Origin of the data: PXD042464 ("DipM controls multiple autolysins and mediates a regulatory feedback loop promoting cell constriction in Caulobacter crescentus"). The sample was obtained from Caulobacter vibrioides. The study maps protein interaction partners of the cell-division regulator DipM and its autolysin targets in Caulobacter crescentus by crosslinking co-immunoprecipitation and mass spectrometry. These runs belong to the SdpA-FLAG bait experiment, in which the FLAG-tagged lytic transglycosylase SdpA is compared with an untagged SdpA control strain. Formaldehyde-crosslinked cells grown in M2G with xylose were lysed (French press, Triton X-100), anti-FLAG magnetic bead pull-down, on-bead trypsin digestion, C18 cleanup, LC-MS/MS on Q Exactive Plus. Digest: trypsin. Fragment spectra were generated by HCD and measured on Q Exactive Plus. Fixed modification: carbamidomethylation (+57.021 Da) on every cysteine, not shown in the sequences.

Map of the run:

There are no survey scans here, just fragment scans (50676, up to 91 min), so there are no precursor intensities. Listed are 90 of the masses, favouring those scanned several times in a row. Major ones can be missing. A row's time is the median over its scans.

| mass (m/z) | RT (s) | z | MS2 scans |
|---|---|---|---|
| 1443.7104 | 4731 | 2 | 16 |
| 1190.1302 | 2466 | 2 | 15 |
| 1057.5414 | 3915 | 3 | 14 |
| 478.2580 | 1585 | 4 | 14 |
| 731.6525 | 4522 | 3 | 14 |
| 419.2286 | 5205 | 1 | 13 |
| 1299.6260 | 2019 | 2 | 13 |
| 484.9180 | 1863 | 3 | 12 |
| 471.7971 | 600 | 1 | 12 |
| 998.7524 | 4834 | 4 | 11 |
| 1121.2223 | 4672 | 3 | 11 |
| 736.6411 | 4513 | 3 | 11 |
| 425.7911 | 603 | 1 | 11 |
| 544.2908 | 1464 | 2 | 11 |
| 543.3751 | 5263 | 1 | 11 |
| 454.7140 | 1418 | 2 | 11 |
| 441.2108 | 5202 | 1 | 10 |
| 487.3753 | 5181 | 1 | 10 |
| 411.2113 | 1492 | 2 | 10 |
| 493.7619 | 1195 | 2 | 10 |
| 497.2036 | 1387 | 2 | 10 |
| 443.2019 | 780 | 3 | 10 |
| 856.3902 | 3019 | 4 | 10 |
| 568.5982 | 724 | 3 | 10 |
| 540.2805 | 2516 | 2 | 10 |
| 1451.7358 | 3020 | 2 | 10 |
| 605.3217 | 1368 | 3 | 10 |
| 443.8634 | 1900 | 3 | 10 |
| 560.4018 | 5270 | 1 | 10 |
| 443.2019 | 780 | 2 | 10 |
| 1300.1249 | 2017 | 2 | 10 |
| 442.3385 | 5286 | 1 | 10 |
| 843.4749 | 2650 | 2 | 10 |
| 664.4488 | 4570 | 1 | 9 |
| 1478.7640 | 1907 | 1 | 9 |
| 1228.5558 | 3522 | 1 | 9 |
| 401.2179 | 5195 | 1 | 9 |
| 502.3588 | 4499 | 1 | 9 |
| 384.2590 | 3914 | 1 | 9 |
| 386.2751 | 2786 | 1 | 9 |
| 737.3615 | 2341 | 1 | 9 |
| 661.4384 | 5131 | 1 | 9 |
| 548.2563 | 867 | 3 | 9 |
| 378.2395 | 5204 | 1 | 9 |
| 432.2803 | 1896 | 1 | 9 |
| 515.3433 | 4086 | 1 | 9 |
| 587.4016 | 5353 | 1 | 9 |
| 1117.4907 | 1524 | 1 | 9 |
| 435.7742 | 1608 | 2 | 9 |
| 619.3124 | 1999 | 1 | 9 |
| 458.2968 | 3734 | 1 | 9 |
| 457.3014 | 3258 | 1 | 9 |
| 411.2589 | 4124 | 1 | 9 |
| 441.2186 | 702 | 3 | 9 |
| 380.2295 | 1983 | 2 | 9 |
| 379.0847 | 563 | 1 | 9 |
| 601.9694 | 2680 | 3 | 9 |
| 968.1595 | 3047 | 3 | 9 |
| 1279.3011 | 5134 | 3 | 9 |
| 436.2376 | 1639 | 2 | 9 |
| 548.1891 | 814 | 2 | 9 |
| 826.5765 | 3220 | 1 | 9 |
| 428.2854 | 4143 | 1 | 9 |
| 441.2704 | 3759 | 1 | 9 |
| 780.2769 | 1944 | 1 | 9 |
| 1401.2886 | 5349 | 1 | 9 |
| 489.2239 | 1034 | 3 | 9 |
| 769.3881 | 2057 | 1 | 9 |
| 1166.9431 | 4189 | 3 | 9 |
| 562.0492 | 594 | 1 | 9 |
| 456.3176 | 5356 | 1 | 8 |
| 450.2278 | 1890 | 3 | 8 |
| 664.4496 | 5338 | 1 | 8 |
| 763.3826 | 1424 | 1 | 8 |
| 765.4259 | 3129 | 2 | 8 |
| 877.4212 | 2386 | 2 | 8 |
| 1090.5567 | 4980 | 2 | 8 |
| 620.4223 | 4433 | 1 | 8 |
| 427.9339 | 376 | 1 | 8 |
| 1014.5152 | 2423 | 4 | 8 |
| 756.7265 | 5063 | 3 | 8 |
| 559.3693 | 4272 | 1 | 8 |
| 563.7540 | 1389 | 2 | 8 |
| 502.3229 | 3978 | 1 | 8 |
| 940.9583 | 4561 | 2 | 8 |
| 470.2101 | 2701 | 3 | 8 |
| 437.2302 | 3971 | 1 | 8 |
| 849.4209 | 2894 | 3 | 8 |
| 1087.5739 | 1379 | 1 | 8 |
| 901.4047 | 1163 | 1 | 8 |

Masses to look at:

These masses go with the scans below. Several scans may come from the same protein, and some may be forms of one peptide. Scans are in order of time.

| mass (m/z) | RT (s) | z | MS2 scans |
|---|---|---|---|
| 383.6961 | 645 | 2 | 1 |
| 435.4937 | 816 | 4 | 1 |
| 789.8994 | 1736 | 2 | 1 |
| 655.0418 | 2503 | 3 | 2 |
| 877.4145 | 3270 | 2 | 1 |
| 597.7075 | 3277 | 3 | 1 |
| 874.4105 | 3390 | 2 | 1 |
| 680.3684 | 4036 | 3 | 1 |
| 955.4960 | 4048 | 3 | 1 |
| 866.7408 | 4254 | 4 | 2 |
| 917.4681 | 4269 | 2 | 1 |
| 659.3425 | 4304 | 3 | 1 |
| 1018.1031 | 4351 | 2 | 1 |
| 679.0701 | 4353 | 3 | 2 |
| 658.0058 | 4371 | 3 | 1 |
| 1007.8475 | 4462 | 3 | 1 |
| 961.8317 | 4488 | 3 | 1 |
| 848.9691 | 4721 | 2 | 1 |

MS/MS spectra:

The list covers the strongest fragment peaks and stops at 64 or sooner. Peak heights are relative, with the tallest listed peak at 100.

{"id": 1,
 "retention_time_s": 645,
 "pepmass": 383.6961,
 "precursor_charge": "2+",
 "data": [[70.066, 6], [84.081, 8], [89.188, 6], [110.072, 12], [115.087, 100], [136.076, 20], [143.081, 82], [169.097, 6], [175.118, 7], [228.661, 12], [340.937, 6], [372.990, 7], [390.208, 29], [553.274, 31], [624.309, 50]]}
Identified fragments:
m/z 115.087: a2
m/z 143.081: b2
m/z 175.118: y1
m/z 624.309: y6
Candidates, best first:
  AAGFTGSR (90%)

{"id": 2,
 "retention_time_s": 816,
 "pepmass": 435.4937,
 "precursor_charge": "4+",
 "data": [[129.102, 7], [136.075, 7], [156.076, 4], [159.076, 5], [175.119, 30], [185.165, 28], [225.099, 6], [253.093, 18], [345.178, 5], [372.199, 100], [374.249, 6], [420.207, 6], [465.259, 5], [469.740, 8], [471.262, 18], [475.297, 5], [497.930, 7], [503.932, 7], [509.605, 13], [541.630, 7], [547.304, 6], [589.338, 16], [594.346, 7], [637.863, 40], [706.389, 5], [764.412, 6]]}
Identified fragments:
m/z 175.119: y1
m/z 185.165: a2
m/z 225.099: internal HS
m/z 253.093: internal DH
m/z 374.249: y3
m/z 469.740: b8^2
m/z 471.262: y12^3
m/z 475.297: y4
m/z 509.605: y13^3
m/z 547.304: y14^3
m/z 589.338: y5
m/z 594.346: y10^2
m/z 637.863: y11^2
m/z 706.389: y12^2
Candidates, best first:
  VLDHSTREIVNTAKR (99%)

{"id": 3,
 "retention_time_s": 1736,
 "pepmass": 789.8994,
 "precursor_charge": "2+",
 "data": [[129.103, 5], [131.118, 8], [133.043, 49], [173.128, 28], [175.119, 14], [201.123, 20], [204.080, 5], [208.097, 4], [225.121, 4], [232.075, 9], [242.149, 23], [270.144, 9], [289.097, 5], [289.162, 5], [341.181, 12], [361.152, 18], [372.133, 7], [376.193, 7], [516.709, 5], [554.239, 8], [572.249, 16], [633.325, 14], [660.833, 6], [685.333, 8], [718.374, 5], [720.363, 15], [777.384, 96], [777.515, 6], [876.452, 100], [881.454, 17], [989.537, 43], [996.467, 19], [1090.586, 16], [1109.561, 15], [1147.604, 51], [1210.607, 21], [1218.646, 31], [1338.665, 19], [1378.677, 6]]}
Identified fragments:
m/z 133.043: imm. C(cam)
m/z 173.128: a2
m/z 175.119: y1
m/z 201.123: b2
m/z 204.080: internal CA-CO
m/z 232.075: internal CA
m/z 289.097: internal CAG
m/z 289.162: y2
m/z 361.152: b3
m/z 376.193: y3
m/z 572.249: b6-H2O
m/z 633.325: y6
m/z 685.333: b7-H2O
m/z 720.363: y7
m/z 777.384: y8
m/z 876.452: y9
m/z 989.537: y10
m/z 1090.586: y11
m/z 1147.604: y12
m/z 1218.646: y13
m/z 1378.677: y14
Candidates, best first:
  SLCAGTIVGSGTVSNR (99%)

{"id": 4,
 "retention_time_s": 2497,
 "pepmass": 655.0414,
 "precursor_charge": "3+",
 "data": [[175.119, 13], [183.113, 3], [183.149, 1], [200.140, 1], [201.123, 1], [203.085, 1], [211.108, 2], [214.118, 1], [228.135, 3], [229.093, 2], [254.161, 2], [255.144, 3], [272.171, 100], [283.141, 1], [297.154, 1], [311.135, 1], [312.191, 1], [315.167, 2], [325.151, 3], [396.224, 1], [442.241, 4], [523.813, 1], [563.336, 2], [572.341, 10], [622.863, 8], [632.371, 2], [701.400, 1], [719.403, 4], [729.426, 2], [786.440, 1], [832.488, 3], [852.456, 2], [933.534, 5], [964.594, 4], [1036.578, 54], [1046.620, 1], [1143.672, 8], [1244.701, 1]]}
Identified fragments: no assignments
Candidates, best first: no peptide assigned

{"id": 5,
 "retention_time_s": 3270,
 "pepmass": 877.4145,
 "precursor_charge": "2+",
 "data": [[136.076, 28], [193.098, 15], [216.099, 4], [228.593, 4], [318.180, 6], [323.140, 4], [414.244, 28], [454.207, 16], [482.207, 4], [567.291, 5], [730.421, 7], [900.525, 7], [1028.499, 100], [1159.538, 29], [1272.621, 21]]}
Identified fragments:
m/z 136.076: imm. Y
m/z 318.180: internal GFL
m/z 454.207: a5
m/z 482.207: b5
m/z 1028.499: y9
m/z 1159.538: y10
m/z 1272.621: y11
Candidates, best first:
  GGYGFLMPEEEALANR (60%)

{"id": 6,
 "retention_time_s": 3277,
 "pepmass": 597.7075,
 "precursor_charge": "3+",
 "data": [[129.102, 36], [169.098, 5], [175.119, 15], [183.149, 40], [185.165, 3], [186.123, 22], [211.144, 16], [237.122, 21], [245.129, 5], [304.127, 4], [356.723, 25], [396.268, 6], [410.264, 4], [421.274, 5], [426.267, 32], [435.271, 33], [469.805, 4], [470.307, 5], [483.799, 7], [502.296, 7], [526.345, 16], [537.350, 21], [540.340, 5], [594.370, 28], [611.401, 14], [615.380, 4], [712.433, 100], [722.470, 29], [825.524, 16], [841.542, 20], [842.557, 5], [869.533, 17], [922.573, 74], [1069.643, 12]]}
Identified fragments:
m/z 169.098: internal PA
m/z 175.119: y1
m/z 183.149: internal PL-CO
m/z 186.123: internal GK
m/z 211.144: internal PL
m/z 245.129: internal FP
m/z 356.723: y6^2
m/z 426.267: b8-H2O^2
m/z 435.271: b8^2
m/z 483.799: b9^2
m/z 502.296: y4
m/z 537.350: b5
m/z 540.340: b10^2
m/z 594.370: b6
m/z 615.380: y5
m/z 712.433: y6
m/z 722.470: b7
m/z 825.524: y7
m/z 841.542: a8
m/z 869.533: b8
m/z 922.573: y8
m/z 1069.643: y9
Candidates, best first:
  RVPALGKFPLPIEVVR (99%)

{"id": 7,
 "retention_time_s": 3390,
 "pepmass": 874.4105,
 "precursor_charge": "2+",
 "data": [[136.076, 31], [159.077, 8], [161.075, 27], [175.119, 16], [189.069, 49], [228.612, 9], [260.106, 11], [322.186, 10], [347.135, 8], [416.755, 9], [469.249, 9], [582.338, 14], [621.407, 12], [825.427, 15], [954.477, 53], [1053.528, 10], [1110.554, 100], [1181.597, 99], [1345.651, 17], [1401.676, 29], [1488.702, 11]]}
Identified fragments:
m/z 136.076: imm. Y
m/z 159.077: internal AS
m/z 161.075: a2
m/z 175.119: y1
m/z 189.069: b2
m/z 260.106: b3
m/z 322.186: y2
m/z 347.135: b4
m/z 469.249: y3
m/z 582.338: y4
m/z 825.427: y6
m/z 954.477: y7
m/z 1053.528: y8
m/z 1110.554: y9
m/z 1181.597: y10
m/z 1401.676: y12
m/z 1488.702: y13
Candidates, best first:
  GMASGYAGVENELFFR (99%)

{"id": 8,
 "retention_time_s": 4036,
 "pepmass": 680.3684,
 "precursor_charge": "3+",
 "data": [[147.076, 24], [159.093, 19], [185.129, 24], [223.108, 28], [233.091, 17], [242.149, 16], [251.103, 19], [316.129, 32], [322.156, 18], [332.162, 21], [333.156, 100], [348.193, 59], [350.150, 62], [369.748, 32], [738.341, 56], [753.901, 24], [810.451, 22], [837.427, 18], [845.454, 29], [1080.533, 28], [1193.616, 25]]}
Identified fragments:
m/z 223.108: a2
m/z 233.091: b2-H2O
m/z 251.103: b2
m/z 332.162: b3-H2O
m/z 738.341: y6
m/z 837.427: y7
m/z 845.454: y15^2
m/z 1080.533: y9
m/z 1193.616: y10
Candidates, best first:
  YSVAILQALDKVTTETMR (90%)

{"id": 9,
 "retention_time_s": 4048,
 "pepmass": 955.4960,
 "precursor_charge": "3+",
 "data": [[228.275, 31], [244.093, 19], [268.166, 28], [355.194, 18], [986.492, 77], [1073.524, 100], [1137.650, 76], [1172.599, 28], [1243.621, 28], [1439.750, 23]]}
Identified fragments:
m/z 268.166: internal PVA
m/z 355.194: internal SPVA
m/z 986.492: y9
m/z 1073.524: y10
m/z 1172.599: y11
m/z 1243.621: y12
m/z 1439.750: y14
Candidates, best first:
  GFGFLQSKPASAFSPVAVSPDALGEAWK (60%)

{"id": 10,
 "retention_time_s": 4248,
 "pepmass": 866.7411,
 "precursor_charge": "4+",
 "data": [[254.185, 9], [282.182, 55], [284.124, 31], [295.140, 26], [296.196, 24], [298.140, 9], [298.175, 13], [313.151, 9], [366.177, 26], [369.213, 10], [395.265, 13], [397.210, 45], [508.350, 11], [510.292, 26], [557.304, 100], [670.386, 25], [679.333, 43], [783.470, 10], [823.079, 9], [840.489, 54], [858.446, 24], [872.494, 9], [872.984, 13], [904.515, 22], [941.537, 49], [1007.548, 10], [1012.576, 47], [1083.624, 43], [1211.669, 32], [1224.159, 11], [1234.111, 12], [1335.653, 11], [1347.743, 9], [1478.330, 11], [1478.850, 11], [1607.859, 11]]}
Identified fragments:
m/z 282.182: internal PAI
m/z 284.124: internal DPA
m/z 296.196: internal PVV
m/z 298.140: internal PEA
m/z 298.175: a3
m/z 369.213: a4
m/z 395.265: internal PVVV
m/z 397.210: b4
m/z 508.350: internal PVVVL
m/z 510.292: b5
m/z 557.304: y5
m/z 670.386: y6
m/z 783.470: y7
m/z 840.489: y8
m/z 941.537: y9
m/z 1012.576: y10
m/z 1083.624: y11
m/z 1211.669: y12
m/z 1224.159: y24^2
m/z 1607.859: y16
Candidates, best first:
  IDPAIPVVVLSTAHPAKFPEAVQAATGLLPSTPR (90%)

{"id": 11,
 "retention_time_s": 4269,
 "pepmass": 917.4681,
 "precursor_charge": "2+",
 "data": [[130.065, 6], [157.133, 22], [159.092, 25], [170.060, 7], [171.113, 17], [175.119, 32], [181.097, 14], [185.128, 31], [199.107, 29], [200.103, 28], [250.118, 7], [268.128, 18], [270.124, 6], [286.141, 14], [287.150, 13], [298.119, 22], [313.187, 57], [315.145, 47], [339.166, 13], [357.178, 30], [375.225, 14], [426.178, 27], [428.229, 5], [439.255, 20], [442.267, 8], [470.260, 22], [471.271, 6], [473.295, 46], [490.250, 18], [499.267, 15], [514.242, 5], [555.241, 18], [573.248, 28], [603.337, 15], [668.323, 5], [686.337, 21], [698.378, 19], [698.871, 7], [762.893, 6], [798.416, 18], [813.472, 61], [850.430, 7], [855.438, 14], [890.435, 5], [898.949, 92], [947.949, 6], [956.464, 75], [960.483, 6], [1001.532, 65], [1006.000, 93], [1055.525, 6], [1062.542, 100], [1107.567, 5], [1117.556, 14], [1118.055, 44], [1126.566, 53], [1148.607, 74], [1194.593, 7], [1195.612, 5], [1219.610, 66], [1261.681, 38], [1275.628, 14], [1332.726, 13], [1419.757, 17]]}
Identified fragments:
m/z 286.141: a3
m/z 357.178: internal PTSA
m/z 375.225: y3
m/z 439.255: internal PILD
m/z 470.260: internal PTSAI
m/z 490.250: y4
m/z 555.241: b6-H2O
m/z 573.248: b6
m/z 603.337: y5
m/z 668.323: b7-H2O
m/z 686.337: b7
m/z 813.472: y7
m/z 890.435: b9
m/z 1001.532: y9
m/z 1148.607: y10
m/z 1261.681: y11
m/z 1332.726: y12
m/z 1419.757: y13
Candidates, best first:
  TDPTSAIFGMPILDVEK (99%)

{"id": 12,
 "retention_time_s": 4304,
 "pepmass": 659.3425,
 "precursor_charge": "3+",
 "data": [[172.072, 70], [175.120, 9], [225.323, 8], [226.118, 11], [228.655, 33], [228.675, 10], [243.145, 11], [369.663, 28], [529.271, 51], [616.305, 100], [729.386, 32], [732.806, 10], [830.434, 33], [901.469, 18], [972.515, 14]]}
Identified fragments:
m/z 172.072: b2
m/z 175.120: y1
m/z 226.118: internal PQ
m/z 243.145: a3
m/z 529.271: y4
m/z 616.305: y5
m/z 729.386: y6
m/z 830.434: y7
m/z 901.469: y8
m/z 972.515: y9
Candidates, best first:
  GNVETALATFAATLSPQER (90%)

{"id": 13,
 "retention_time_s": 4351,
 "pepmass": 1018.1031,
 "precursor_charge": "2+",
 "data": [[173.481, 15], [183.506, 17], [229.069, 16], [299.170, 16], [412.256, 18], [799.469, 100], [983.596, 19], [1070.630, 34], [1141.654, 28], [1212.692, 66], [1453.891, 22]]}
Identified fragments:
m/z 299.170: internal NIA
m/z 412.256: internal LNIA
m/z 799.469: y9
m/z 983.596: y11
m/z 1070.630: y12
m/z 1141.654: y13
m/z 1212.692: y14
Candidates, best first:
  AVLNIAQIAASALPAGGVATVK (60%)

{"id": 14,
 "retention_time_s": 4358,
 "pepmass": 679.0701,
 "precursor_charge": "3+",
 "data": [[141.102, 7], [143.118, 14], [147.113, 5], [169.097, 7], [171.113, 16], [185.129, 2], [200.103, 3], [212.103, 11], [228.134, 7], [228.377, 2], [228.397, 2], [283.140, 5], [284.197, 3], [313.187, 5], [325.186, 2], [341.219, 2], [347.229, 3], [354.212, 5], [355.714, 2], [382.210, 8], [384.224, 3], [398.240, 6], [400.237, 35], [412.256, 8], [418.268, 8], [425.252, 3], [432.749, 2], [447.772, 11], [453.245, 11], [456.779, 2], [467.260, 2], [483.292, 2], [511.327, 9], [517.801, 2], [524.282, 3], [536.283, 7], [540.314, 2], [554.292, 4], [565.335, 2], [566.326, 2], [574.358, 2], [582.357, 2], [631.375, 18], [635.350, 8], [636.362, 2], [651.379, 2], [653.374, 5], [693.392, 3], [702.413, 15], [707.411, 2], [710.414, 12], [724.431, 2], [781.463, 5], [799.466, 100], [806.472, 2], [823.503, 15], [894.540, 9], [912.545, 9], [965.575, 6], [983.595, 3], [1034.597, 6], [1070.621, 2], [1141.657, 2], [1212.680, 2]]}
Identified fragments:
m/z 141.102: internal PA-CO
m/z 143.118: a2
m/z 147.113: y1
m/z 169.097: internal PA
m/z 171.113: b2
m/z 185.129: internal IA
m/z 200.103: internal AQ
m/z 228.134: internal LN
m/z 283.140: internal PAGG
m/z 284.197: b3
m/z 313.187: internal IAQ
m/z 341.219: internal LNI
m/z 347.229: y3
m/z 382.210: internal PAGGV
m/z 384.224: internal AQIA
m/z 398.240: b4
m/z 400.237: y9^2
m/z 412.256: internal LNIA
m/z 418.268: y4
m/z 447.772: y10-H2O^2
m/z 453.245: internal PAGGVA
m/z 456.779: y10^2
m/z 483.292: y11-H2O^2
m/z 511.327: b5
m/z 565.335: b6-NH3
m/z 574.358: y6
m/z 582.357: b6
m/z 631.375: y7
m/z 693.392: b7-NH3
m/z 702.413: y8
m/z 710.414: b7
m/z 781.463: y9-H2O
m/z 799.466: y9
m/z 806.472: b8-NH3
m/z 823.503: b8
m/z 894.540: b9
m/z 912.545: y10
m/z 965.575: b10
m/z 983.595: y11
m/z 1034.597: b11-H2O
m/z 1070.621: y12
m/z 1141.657: y13
Candidates, best first:
  AVLNIAQIAASALPAGGVATVK (99%)

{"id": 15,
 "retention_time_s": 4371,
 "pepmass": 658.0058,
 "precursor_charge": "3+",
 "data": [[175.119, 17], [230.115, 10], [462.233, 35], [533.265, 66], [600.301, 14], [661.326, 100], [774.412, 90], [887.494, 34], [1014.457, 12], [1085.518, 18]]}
Identified fragments:
m/z 175.119: y1
m/z 230.115: b2
m/z 462.233: y4
m/z 533.265: y5
m/z 600.301: b6
m/z 661.326: y6
m/z 774.412: y7
m/z 887.494: y8
m/z 1014.457: b10
m/z 1085.518: b11
Candidates, best first:
  TQGALEALDDAILQATGER (99%)

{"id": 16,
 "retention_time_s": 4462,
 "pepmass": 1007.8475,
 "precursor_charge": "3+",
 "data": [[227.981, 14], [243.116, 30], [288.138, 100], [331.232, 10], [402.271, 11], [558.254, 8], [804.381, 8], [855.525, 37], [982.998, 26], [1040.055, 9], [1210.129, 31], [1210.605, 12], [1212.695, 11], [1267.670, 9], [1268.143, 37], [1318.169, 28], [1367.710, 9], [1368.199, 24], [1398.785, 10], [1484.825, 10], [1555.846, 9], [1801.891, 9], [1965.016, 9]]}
Identified fragments:
m/z 288.138: b3
m/z 331.232: y3
m/z 402.271: y4
m/z 855.525: y9
m/z 982.998: y19^2
m/z 1210.129: y24^2
m/z 1212.695: y12
m/z 1318.169: y26^2
m/z 1367.710: y27^2
m/z 1484.825: y15
m/z 1555.846: y16
m/z 1965.016: y19
Candidates, best first:
  GMVVTDGGNLIYDMASGKIEDPTALAAALK (90%)

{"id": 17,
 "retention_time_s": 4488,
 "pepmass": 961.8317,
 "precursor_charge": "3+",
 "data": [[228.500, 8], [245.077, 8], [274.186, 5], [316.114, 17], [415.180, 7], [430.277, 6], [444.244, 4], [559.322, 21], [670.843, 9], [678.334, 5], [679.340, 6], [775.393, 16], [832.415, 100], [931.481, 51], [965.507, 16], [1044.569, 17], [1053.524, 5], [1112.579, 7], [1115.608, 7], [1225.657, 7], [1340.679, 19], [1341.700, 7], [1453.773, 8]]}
Identified fragments:
m/z 245.077: internal DE
m/z 274.186: y2
m/z 316.114: internal ADE
m/z 415.180: internal DLAD
m/z 430.277: y4
m/z 444.244: b5
m/z 559.322: y5
m/z 670.843: b13^2
m/z 775.393: y7
m/z 832.415: y8
m/z 931.481: y9
m/z 965.507: b10
m/z 1044.569: y10
m/z 1112.579: b11
m/z 1115.608: y11
m/z 1225.657: b12
m/z 1340.679: b13
m/z 1453.773: b14
Candidates, best first:
  SVTGVVDHGLFLDLADEALVGTDEGVVR (99%)

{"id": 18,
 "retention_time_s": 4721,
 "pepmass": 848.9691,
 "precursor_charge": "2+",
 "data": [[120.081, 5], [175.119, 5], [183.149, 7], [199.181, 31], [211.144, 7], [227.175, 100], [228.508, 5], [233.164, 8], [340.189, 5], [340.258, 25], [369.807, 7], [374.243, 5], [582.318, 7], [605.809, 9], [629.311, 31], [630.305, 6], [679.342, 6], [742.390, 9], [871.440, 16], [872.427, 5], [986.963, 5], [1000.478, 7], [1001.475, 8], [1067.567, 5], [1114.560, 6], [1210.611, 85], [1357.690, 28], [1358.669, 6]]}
Identified fragments:
m/z 120.081: imm. F
m/z 175.119: y1
m/z 183.149: internal PL-CO
m/z 199.181: a2
m/z 211.144: internal PL
m/z 227.175: b2
m/z 340.189: internal PLE
m/z 340.258: b3
m/z 374.243: internal LIF
m/z 605.809: y10^2
m/z 629.311: y5
m/z 679.342: y11^2
m/z 742.390: y6
m/z 871.440: y7
m/z 1000.478: y8
m/z 1001.475: y8+i
m/z 1210.611: y10
m/z 1357.690: y11
Candidates, best first:
  ILIFPLEELPEMPR (99%)

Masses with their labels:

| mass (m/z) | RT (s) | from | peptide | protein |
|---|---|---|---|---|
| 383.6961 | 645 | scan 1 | AAGFTGSR | 2,5-dioxovalerate dehydrogenase (A0A0H3CBS0) |
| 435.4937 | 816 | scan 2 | VLDHSTREIVNTAKR | rpsJ |
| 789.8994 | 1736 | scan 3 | SLCAGTIVGSGTVSNR | Fumarylacetoacetase superfamily protein (A0A0H3CB03) |
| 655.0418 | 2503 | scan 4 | no label | - |
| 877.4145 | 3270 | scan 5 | GGYGFLMPEEEALANR (uncertain) | parC, if the peptide is right |
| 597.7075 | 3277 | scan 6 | RVPALGKFPLPIEVVR | rpiA |
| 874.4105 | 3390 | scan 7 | GMASGYAGVENELFFR | NAD(P) transhydrogenase subunit beta (A0A0H3CEU9) |
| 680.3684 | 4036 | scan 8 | YSVAILQALDKVTTETMR | DUF2155 domain-containing protein (A0A0H3C7V3) |
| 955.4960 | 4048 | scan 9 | GFGFLQSKPASAFSPVAVSPDALGEAWK (uncertain) | Fumarylacetoacetase superfamily protein (A0A0H3CB03), if the peptide is right |
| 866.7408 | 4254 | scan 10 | IDPAIPVVVLSTAHPAKFPEAVQAATGLLPSTPR | Threonine synthase (A0A0H3CCG0) |
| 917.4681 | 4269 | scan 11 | TDPTSAIFGMPILDVEK | NAD(P) transhydrogenase subunit beta (A0A0H3CEU9) |
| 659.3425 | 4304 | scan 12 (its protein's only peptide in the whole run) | GNVETALATFAATLSPQER | CpxP-related protein (A0A0H3CD80) (rests on one peptide) |
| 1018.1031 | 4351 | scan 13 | AVLNIAQIAASALPAGGVATVK (uncertain) | chpT, if the peptide is right |
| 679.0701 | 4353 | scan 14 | AVLNIAQIAASALPAGGVATVK | chpT |
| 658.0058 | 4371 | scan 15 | TQGALEALDDAILQATGER | Short chain dehydrogenase (A0A0H3C836) |
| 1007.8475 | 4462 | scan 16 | GMVVTDGGNLIYDMASGKIEDPTALAAALK | rpiA |
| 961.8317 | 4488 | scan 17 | SVTGVVDHGLFLDLADEALVGTDEGVVR | rpiA |
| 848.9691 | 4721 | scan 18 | ILIFPLEELPEMPR | parC |

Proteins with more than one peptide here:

- Scans 6, 16 and 17: 3 peptides of Ribose-5-phosphate isomerase A (rpiA, B8GYT0). These scans cover residues 122-137 and 167-224 of its 227 residues.
- Scans 7 and 11: 2 peptides of NAD(P) transhydrogenase subunit beta (CCNA_03412, A0A0H3CEU9). These scans cover residues 410-426 and 436-451 of its 472 residues.